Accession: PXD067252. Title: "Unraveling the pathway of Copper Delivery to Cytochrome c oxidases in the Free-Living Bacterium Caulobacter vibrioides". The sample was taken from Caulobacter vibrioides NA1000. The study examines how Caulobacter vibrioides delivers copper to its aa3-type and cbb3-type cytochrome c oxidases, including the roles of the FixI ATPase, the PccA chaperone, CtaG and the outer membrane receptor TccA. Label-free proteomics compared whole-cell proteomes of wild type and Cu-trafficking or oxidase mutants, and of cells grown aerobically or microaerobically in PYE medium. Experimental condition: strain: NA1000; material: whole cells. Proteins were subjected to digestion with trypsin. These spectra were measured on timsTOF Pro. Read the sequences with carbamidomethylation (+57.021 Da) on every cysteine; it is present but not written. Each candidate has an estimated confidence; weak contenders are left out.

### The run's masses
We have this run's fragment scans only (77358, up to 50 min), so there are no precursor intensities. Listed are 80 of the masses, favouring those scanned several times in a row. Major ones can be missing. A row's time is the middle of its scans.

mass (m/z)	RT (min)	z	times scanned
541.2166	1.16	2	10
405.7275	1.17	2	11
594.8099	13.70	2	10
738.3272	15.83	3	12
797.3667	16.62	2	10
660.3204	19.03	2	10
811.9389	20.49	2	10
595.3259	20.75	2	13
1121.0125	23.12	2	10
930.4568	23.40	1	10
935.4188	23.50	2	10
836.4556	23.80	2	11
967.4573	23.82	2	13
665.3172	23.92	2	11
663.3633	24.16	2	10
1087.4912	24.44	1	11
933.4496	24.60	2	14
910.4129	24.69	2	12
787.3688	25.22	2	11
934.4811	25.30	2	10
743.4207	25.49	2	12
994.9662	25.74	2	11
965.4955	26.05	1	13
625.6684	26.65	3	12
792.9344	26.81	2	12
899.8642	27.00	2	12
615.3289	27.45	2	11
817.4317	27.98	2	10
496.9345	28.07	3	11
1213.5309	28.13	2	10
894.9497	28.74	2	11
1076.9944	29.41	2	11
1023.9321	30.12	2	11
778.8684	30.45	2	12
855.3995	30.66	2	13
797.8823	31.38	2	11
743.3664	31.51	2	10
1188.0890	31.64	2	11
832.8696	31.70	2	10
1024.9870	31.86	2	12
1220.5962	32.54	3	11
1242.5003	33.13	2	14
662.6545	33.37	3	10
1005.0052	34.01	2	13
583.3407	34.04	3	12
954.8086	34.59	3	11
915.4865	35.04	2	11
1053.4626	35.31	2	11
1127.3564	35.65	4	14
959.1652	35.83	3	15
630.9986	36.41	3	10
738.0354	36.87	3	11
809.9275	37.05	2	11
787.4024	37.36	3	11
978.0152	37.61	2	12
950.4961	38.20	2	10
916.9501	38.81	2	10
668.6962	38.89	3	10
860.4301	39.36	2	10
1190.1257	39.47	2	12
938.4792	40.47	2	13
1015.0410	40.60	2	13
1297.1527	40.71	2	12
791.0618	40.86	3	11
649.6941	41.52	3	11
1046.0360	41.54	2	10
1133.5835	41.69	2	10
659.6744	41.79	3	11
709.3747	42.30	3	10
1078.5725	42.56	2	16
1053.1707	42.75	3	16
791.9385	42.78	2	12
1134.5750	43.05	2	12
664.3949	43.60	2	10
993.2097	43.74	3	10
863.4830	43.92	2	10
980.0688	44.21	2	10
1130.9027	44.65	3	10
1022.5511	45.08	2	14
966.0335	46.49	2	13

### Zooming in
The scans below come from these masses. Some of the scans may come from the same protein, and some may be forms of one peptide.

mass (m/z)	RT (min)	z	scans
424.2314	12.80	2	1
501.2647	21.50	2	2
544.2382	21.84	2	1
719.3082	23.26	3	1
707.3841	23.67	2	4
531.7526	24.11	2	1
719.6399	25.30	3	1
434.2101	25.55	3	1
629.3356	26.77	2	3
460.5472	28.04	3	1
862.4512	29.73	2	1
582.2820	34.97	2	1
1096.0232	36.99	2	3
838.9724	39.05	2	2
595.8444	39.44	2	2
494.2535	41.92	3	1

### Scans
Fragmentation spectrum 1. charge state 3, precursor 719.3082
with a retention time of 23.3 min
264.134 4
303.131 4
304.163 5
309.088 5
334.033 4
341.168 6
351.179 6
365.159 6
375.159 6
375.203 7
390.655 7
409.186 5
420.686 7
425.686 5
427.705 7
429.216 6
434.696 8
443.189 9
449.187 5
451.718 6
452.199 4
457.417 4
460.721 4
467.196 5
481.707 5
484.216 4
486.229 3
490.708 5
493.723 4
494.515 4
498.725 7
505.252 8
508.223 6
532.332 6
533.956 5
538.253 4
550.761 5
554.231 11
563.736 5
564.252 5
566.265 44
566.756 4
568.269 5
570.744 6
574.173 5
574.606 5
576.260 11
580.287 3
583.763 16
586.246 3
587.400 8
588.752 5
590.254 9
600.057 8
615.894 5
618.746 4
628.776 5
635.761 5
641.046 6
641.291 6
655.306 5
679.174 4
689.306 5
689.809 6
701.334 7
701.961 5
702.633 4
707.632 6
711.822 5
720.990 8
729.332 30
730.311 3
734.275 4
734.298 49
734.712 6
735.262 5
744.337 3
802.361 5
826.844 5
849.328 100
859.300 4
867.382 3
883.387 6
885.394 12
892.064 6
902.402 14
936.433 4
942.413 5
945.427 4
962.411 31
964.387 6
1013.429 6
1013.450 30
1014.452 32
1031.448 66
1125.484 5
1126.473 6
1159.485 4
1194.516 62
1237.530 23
Peptide call: TGNGHVYSSQYIDDDEAER
ID confidence: very high, 99%
Alternatives: none
Fragment matches: 303.13 [int. SSQ] | 304.16 [y2] | 375.20 [y3] | 443.19 [b9-H2O^2+] | 449.19 [b5-H2O] | 452.20 [b9^2+] | 467.20 [b5] | 481.71 [y8^2+] | 486.23 [y4-H2O] | 554.23 [y9-H2O^2+] | 566.27 [b6] | 588.75 [b11-H2O^2+] | 618.75 [y10-NH3^2+] | 701.33 [a7] | 711.82 [b13^2+] | 729.33 [b7] | 734.30 [y6] | 826.84 [b15^2+] | 849.33 [y7] | 885.39 [b9-H2O] | 942.41 [y16^2+] | 962.41 [y8] | 1013.45 [b10-H2O] | 1014.45 [b10-H2O 13C] | 1031.45 [b10] | 1125.48 [y9] | 1194.52 [b11]

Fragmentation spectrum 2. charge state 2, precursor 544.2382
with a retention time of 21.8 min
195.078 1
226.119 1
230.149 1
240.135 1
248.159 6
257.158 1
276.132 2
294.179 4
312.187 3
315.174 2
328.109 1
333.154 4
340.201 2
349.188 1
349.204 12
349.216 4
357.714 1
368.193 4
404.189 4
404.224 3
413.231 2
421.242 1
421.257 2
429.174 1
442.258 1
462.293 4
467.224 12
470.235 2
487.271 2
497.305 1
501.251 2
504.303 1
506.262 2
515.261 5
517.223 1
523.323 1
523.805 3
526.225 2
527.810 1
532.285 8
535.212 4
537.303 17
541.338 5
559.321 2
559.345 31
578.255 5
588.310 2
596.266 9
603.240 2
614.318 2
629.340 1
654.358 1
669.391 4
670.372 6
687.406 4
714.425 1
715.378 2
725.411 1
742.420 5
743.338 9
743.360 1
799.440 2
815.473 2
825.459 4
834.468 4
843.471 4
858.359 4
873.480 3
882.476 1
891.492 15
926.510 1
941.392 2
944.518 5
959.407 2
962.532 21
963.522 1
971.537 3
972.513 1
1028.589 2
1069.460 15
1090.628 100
Peptide call: QTDFEYER
ID confidence: high, 90%
Alternatives: none
Fragment matches: 328.11 [b3-NH3] | 467.22 [y3] | 578.26 [y4-H2O] | 596.27 [y4] | 603.24 [b5-H2O] | 743.34 [y5] | 858.36 [y6] | 941.39 [y7-H2O] | 959.41 [y7]

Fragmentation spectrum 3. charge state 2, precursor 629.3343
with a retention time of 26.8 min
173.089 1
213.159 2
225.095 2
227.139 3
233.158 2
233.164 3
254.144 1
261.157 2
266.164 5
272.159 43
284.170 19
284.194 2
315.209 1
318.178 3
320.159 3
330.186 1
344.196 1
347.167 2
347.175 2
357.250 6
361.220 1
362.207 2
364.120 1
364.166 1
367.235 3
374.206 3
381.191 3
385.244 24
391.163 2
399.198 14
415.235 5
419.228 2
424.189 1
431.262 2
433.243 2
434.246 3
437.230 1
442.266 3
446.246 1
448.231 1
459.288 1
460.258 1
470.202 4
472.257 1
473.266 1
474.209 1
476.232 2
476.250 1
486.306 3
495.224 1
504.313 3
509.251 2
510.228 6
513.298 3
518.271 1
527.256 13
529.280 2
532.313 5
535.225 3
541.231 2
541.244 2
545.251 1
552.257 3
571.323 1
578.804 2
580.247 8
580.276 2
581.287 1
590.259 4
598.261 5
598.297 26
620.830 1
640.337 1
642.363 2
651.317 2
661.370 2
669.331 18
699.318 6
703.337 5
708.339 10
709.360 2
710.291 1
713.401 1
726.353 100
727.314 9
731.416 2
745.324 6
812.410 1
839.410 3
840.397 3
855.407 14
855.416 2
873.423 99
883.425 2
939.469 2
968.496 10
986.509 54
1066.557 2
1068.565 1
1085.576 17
Peptide call: TAVLFGAAQDHK
ID confidence: very high, 99%
Alternatives: none
Fragment matches: 173.09 [b2] | 213.16 [int. VL] | 266.16 [y2-H2O] | 272.16 [b3] | 284.17 [y2] | 318.18 [int. LFG] | 357.25 [a4] | 367.24 [b4-H2O] | 381.19 [y3-H2O] | 385.24 [b4] | 399.20 [y3] | 431.26 [int. AVLF] | 509.25 [y4-H2O] | 510.23 [y4-NH3] | 527.26 [y4] | 532.31 [b5] | 571.32 [b6-H2O] | 578.80 [y11^2+] | 580.28 [y5-H2O] | 598.30 [y5] | 642.36 [b7-H2O] | 651.32 [y6-H2O] | 669.33 [y6] | 708.34 [y7-H2O] | 713.40 [b8-H2O] | 726.35 [y7] | 731.42 [b8] | 855.41 [y8-H2O] | 873.42 [y8] | 968.50 [y9-H2O] | 986.51 [y9] | 1085.58 [y10]

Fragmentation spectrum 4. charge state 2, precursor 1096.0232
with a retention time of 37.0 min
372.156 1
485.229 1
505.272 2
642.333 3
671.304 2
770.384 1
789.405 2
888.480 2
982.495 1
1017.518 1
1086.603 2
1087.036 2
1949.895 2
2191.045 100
Peptide call: IQGADADFGDDVVVFHAGTTR
ID confidence: high, 90%
Alternatives: none
Fragment matches: 485.23 [b5] | 505.27 [y5] | 642.33 [y6] | 671.30 [b7] | 789.41 [y7] | 888.48 [y8] | 1086.60 [y10] | 1087.04 [p-H2O^2+] | 1949.90 [y19] | 2191.05 [p]

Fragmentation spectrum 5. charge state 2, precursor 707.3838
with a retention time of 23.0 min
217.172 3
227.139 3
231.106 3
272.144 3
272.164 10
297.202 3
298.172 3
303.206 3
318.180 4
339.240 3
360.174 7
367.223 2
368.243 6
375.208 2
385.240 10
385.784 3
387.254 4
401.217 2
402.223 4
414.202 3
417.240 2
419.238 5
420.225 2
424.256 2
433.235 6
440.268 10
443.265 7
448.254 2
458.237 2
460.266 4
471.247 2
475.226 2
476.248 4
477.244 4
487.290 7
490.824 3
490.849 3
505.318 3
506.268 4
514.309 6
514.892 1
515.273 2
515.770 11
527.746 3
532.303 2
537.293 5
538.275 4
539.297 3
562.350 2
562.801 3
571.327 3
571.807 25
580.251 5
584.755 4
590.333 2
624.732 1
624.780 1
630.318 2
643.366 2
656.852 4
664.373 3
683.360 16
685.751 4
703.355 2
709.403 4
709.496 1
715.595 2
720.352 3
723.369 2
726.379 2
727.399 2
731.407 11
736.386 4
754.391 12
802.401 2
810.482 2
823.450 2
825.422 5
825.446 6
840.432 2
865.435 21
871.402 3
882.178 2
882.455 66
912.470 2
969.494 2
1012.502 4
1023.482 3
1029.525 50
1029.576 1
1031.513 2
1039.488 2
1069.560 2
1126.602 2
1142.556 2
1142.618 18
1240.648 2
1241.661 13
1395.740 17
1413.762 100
Against scan 3, this peptide measures about 156.10 Da heavier. The peaks in common include scan 3's b3, b4, b5 and b8. Shifted by that mass: scan 3's y2 to 440.27 (y3 here), y4 to 683.36 (y5 here), y5 to 754.39 (y6 here), y6 to 825.42 (y7 here), y7 to 882.46 (y8 here).
Peptide call: TAVLFGAAQDHKR
ID confidence: very high, 99%
Alternatives: none
Fragment matches: 272.16 [b3] | 318.18 [int. LFG] | 385.24 [b4] | 440.27 [y3] | 506.27 [y9-H2O^2+] | 514.31 [b5-H2O] | 515.27 [y9^2+] | 532.30 [b5] | 537.29 [y4-H2O] | 538.28 [y4-NH3] | 562.80 [y10-H2O^2+] | 571.33 [b6-H2O] | 571.81 [y10^2+] | 656.85 [y12^2+] | 683.36 [y5] | 731.41 [b8] | 736.39 [y6-H2O] | 754.39 [y6] | 825.42 [y7] | 865.44 [y8-NH3] | 882.46 [y8] | 1012.50 [y9-NH3] | 1029.53 [y9] | 1142.62 [y10] | 1241.66 [y11] | 1413.76 [p]

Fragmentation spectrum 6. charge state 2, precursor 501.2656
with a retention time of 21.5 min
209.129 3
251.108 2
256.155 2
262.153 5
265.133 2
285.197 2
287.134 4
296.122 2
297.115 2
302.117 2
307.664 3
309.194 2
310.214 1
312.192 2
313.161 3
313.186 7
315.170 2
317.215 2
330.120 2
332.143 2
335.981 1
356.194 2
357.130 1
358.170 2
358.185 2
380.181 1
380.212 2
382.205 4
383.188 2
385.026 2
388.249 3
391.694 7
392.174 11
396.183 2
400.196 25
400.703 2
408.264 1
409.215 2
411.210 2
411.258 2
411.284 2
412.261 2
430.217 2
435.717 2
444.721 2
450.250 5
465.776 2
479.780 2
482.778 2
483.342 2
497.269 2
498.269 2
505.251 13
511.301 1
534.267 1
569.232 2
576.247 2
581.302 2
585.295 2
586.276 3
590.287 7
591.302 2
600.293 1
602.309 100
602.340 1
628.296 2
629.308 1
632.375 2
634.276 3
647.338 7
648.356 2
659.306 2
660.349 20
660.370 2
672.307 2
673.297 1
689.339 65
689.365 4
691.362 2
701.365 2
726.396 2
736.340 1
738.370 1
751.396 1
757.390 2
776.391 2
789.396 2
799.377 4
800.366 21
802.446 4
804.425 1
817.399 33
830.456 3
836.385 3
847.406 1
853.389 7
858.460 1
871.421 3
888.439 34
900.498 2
Peptide call: IAQSPLCGR
ID confidence: very high, 99%
Alternatives: none
Fragment matches: 285.20 [a3] | 287.13 [int. AQS] | 313.19 [b3] | 382.21 [b4-H2O] | 383.19 [b4-NH3] | 392.17 [y3] | 400.20 [y7-H2O^2+] | 435.72 [y8-H2O^2+] | 444.72 [y8^2+] | 497.27 [b5] | 505.25 [y4] | 602.31 [y5] | 672.31 [y6-NH3] | 689.34 [y6] | 799.38 [y7-H2O] | 800.37 [y7-NH3] | 817.40 [y7] | 871.42 [y8-NH3] | 888.44 [y8]
Another precursor seems to contribute: TPIVVNDSR (2+), giving 312.19 [b3] | 411.26 [b4] | 590.29 [y5] | 802.45 [y7]

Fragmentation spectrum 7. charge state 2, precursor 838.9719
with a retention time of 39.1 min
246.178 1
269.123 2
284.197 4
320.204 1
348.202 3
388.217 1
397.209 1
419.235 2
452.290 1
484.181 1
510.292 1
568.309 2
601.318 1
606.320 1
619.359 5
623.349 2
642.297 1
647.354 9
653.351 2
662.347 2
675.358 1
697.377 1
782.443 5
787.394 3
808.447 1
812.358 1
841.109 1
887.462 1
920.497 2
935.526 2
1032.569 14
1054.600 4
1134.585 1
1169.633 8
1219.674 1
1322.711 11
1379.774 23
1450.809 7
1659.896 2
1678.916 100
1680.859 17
Peptide call: LVAAPGNPGIEAVAELR
ID confidence: high, 90%
Alternatives: none
Fragment matches: 284.20 [b3] | 452.29 [b5] | 606.32 [b7-NH3] | 623.35 [b7] | 653.35 [y13-NH3^2+] | 697.38 [y14^2+] | 782.44 [y16^2+] | 1054.60 [y10] | 1322.71 [y13]
Another precursor seems to contribute: DLAPLHPGATFVVDVK (2+), giving 397.21 [b4] | 510.29 [b5] | 647.35 [b6] | 935.53 [y9] | 1032.57 [y10] | 1169.63 [y11] | 1379.77 [y13] | 1450.81 [y14]

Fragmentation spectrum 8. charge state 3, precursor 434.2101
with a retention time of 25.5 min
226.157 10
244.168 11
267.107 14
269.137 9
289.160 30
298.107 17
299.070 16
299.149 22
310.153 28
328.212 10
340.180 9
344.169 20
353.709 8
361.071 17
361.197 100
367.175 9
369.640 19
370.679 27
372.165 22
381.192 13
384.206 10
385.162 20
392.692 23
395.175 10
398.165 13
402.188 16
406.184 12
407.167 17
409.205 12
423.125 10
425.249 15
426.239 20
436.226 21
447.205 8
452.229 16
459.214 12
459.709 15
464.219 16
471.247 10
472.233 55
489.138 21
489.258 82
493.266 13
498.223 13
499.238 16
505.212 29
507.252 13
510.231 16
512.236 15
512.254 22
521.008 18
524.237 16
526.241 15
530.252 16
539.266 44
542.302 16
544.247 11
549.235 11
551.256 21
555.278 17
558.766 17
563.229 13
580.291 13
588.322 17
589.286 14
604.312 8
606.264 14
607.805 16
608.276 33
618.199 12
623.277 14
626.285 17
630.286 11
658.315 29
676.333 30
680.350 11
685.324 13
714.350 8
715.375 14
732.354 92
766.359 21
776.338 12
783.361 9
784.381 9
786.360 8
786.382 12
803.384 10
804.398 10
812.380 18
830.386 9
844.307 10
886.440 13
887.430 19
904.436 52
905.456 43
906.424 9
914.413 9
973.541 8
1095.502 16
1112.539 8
Peptide call: STAHTAGWQWR
ID confidence: very high, 99%
Alternatives: none
Fragment matches: 344.17 [y2-NH3] | 361.20 [y2] | 372.17 [int. GWQ] | 471.25 [y3-H2O] | 472.23 [y3-NH3] | 489.26 [y3] | 498.22 [b5] | 512.25 [y8-H2O^2+] | 551.26 [b6-H2O] | 608.28 [b7-H2O] | 626.29 [b7] | 658.32 [y4-NH3] | 732.35 [y5] | 786.36 [y6-NH3] | 803.38 [y6] | 812.38 [b8] | 886.44 [y7-H2O] | 887.43 [y7-NH3] | 904.44 [y7] | 1095.50 [y9-NH3] | 1112.54 [y9]

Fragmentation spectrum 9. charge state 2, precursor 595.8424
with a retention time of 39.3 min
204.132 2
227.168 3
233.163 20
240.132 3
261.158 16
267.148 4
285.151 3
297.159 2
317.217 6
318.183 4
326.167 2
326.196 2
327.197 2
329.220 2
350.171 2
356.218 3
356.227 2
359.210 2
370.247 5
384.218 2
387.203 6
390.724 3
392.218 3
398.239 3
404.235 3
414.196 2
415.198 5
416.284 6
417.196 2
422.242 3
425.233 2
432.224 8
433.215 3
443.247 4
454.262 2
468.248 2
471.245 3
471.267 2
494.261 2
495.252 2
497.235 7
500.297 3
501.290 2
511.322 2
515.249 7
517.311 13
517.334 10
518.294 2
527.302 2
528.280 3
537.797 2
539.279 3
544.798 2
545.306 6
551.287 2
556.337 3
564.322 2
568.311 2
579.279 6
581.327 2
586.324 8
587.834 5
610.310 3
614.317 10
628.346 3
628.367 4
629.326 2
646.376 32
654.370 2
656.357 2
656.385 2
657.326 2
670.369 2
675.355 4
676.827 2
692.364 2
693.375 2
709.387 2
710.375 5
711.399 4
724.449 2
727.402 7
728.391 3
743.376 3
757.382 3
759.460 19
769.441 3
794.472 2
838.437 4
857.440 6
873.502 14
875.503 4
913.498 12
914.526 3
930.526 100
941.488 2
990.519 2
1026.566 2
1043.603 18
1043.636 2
Peptide call: FLGNIETVIGK
ID confidence: very high, 99%
Alternatives: none
Fragment matches: 204.13 [y2] | 233.16 [a2] | 261.16 [b2] | 317.22 [y3] | 318.18 [b3] | 398.24 [int. LGNI] | 414.20 [int. GNIE] | 415.20 [b4-NH3] | 416.28 [y4] | 432.22 [b4] | 443.25 [int. IETV] | 517.31 [a5] | 517.33 [y5] | 527.30 [b5-H2O] | 528.28 [b5-NH3] | 545.31 [b5] | 628.37 [y6-H2O] | 646.38 [y6] | 657.33 [b6-NH3] | 757.38 [b7-H2O] | 759.46 [y7] | 857.44 [b8-NH3] | 873.50 [y8] | 913.50 [y9-NH3] | 930.53 [y9] | 1026.57 [b10-H2O] | 1043.60 [y10]

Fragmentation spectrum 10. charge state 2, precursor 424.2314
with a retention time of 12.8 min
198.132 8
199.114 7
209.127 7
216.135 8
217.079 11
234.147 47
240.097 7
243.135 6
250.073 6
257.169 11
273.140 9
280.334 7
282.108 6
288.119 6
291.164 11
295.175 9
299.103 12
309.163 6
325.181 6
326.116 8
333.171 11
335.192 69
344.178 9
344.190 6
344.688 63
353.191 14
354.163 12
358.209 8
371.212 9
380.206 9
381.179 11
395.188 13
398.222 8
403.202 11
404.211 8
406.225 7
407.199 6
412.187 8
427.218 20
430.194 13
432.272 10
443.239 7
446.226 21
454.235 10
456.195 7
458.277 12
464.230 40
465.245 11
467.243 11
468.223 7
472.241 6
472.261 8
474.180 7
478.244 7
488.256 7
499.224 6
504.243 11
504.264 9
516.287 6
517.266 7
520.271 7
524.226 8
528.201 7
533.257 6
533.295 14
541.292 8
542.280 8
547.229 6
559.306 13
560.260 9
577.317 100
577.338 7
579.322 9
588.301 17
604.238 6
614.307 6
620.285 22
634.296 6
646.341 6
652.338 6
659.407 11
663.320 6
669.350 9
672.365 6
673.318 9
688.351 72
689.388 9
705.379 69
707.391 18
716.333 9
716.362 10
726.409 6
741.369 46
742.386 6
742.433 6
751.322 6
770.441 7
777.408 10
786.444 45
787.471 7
Peptide call: AAQLETSK
ID confidence: very high, 99%
Alternatives: none
Fragment matches: 216.14 [y2-H2O] | 234.15 [y2] | 335.19 [y3] | 344.18 [int. LET] | 344.19 [y6-H2O^2+] | 353.19 [y6^2+] | 446.23 [y4-H2O] | 464.23 [y4] | 472.24 [int. QLET] | 559.31 [y5-H2O] | 577.32 [y5] | 614.31 [b6] | 688.35 [y6-NH3] | 705.38 [y6]

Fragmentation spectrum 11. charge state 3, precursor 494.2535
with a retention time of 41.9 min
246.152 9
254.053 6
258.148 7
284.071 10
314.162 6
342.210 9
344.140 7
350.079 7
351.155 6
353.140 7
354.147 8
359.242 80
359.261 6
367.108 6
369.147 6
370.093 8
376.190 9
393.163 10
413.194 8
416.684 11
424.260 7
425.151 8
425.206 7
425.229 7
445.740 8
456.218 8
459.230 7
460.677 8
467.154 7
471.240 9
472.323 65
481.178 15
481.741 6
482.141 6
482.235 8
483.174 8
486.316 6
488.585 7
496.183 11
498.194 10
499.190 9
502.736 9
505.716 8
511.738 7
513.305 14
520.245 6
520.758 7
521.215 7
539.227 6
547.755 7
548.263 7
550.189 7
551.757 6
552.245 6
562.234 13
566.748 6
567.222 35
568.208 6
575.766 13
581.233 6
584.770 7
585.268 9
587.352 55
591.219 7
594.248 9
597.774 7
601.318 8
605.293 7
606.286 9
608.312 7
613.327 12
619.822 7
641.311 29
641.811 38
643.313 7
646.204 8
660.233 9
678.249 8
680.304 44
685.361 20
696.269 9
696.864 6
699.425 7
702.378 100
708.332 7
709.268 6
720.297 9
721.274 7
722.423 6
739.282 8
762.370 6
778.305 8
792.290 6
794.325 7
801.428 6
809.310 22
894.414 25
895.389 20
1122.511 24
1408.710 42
Peptide call: unknown

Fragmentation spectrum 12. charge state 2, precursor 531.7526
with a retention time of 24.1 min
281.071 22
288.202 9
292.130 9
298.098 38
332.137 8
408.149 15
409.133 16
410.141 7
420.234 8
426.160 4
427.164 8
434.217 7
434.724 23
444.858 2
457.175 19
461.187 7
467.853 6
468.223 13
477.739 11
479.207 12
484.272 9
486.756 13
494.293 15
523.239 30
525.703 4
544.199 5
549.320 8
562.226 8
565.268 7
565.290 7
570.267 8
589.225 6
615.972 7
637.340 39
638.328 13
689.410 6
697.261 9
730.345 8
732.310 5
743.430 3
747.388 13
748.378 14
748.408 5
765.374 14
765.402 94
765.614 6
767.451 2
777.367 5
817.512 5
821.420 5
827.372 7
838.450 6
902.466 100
Peptide call: CHQYWLR
ID confidence: very high, 99%
Alternatives: none
Fragment matches: 288.20 [y2] | 292.13 [int. QY] | 298.10 [b2] | 408.15 [b3-H2O] | 409.13 [b3-NH3] | 426.16 [b3] | 523.24 [p-NH3^2+] | 589.23 [b4] | 637.34 [y4] | 748.38 [y5-NH3] | 765.40 [y5] | 902.47 [y6]

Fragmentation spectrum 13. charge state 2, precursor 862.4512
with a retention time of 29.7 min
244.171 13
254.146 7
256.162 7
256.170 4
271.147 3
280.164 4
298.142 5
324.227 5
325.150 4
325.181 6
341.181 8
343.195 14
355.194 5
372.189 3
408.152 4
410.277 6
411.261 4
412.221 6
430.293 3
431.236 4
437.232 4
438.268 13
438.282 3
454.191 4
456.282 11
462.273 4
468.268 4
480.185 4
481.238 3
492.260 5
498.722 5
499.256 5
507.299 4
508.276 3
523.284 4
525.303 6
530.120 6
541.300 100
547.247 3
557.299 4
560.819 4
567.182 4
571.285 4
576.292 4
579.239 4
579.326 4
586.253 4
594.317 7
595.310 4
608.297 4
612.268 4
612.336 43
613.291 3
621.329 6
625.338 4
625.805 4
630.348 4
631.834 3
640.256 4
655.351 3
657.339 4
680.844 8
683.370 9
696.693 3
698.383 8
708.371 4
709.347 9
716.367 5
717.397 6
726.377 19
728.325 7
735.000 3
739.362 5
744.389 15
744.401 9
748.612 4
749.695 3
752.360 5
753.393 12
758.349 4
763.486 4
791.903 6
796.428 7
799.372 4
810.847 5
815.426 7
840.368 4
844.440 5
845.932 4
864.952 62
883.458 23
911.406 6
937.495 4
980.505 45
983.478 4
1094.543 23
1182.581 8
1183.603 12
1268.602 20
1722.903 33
Peptide call: unknown

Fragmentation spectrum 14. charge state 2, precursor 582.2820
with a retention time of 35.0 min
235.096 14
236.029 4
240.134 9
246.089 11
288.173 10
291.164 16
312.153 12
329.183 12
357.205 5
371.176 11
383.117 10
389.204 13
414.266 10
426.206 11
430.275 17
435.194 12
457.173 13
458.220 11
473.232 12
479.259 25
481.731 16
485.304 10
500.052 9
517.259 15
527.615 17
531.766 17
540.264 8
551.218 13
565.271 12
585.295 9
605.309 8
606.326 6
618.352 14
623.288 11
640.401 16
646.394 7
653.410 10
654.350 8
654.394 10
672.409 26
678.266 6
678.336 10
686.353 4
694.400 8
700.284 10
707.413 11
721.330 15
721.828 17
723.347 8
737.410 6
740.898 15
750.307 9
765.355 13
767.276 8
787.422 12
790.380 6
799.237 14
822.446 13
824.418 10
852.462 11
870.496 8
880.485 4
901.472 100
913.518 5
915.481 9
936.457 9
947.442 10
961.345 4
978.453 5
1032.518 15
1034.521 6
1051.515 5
Peptide call: MMGGDIEALAR
ID confidence: very high, 99%
Alternatives: none
Fragment matches: 235.10 [a2] | 246.09 [int. MGG] | 430.28 [y4] | 654.39 [y6-H2O] | 672.41 [y6] | 787.42 [y7] | 901.47 [y9] | 1032.52 [y10]

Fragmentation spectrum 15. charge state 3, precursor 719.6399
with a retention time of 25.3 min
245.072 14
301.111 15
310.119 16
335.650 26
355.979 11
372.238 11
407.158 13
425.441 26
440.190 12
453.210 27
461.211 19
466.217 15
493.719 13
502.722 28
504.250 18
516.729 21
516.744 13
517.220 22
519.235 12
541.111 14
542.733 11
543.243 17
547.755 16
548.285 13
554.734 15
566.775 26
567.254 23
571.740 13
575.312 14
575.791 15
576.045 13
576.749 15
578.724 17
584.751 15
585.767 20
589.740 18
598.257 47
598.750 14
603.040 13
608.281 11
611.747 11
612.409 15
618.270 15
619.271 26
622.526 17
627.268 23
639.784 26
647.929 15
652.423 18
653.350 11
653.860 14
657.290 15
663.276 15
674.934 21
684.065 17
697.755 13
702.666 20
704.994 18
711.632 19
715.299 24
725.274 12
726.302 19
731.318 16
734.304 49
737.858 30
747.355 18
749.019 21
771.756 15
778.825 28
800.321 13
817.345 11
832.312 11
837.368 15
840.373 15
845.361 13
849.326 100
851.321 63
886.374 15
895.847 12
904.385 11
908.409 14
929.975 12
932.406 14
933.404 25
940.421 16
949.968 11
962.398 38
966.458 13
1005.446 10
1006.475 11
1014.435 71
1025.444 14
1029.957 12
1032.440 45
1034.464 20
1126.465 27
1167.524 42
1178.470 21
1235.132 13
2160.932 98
Compared with scan 1, the neutral mass is about 1.00 Da heavier. Shared peaks include scan 1's y6, y7 and y8. Shifted by that mass: scan 1's b6 to 567.25, b10 to 1032.44.
Peptide call: TGN[+0.9840]GHVYSSQYIDDDEAER
ID confidence: high, 90%
Alternatives: none
Fragment matches: 504.25 [y4] | 516.73 [b10^2+] | 554.73 [y9-NH3^2+] | 567.25 [b6] | 589.74 [b11-NH3^2+] | 598.26 [b11^2+] | 618.27 [y10-H2O^2+] | 619.27 [y5] | 627.27 [y10^2+] | 734.30 [y6] | 800.32 [b8-NH3] | 817.35 [b8] | 845.36 [y14^2+] | 849.33 [y7] | 886.37 [b9-H2O] | 904.39 [b9] | 933.40 [y16-H2O^2+] | 962.40 [y8] | 1014.44 [b10-H2O] | 1032.44 [b10] | 1178.47 [b11-NH3]

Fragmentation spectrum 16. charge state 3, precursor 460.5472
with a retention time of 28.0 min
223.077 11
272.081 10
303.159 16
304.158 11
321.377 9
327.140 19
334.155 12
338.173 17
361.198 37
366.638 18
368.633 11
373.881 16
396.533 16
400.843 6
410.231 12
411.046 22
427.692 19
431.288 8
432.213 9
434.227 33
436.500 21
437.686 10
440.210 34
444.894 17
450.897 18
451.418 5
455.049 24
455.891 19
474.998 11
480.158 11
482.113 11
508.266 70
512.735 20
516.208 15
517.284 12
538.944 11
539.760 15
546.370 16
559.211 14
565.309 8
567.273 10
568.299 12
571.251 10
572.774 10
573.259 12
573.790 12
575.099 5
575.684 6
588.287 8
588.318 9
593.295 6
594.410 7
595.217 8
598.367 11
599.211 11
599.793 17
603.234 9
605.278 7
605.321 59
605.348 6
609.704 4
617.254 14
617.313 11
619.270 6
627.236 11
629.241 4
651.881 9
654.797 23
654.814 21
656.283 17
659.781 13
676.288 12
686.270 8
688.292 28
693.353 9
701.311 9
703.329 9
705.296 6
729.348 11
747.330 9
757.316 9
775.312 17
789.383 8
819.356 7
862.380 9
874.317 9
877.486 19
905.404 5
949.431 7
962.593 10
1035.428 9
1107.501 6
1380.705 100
Peptide call: ATERDDSPFWR
ID confidence: very high, 99%
Alternatives: none
Fragment matches: 303.16 [y4^2+] | 361.20 [y2] | 427.69 [b8-H2O^2+] | 508.27 [y3] | 539.76 [y8^2+] | 573.26 [b5] | 588.29 [y4-NH3] | 605.32 [y4] | 654.80 [y10^2+] | 688.29 [b6] | 747.33 [a7] | 757.32 [b7-H2O] | 775.31 [b7] | 789.38 [y6-H2O]

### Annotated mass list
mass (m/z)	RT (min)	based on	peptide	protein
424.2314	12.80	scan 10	AAQLETSK	purD
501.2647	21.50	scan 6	IAQSPLCGR	purD
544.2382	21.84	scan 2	QTDFEYER	Tryptophan halogenase superfamily protein (A0A0H3C7I5)
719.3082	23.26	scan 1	TGNGHVYSSQYIDDDEAER	Tryptophan halogenase superfamily protein (A0A0H3C7I5)
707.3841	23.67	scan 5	TAVLFGAAQDHKR	purD
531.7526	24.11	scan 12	CHQYWLR	Tryptophan halogenase superfamily protein (A0A0H3C7I5)
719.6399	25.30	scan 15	TGN[+0.9840]GHVYSSQYIDDDEAER	Tryptophan halogenase superfamily protein (A0A0H3C7I5)
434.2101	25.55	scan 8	STAHTAGWQWR	Tryptophan halogenase superfamily protein (A0A0H3C7I5)
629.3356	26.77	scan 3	TAVLFGAAQDHK	purD
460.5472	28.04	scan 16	ATERDDSPFWR	Tryptophan halogenase superfamily protein (A0A0H3C7I5)
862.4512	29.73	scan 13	not assigned	-
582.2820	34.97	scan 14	MMGGDIEALAR	histidine kinase (A0A0H3CC97)
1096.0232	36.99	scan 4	IQGADADFGDDVVVFHAGTTR	purD
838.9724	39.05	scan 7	LVAAPGNPGIEAVAELR	purD
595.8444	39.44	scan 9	FLGNIETVIGK	Tryptophan halogenase superfamily protein (A0A0H3C7I5)
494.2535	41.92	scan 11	not assigned	-

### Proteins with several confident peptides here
- Scans 1, 2, 8, 9, 12, 15 and 16: 6 peptides of Tryptophan halogenase superfamily protein (CCNA_01831, A0A0H3C7I5). These scans cover residues 108-114, 261-271, 278-296, 376-383, 394-404 and 470-480 of its 507 residues.
- Scans 3, 4, 5, 6, 7 and 10: 6 peptides of Phosphoribosylamine--glycine ligase (purD, Q9ABD2). These scans cover residues 22-47, 99-106, 205-217 and 351-371 of its 427 residues.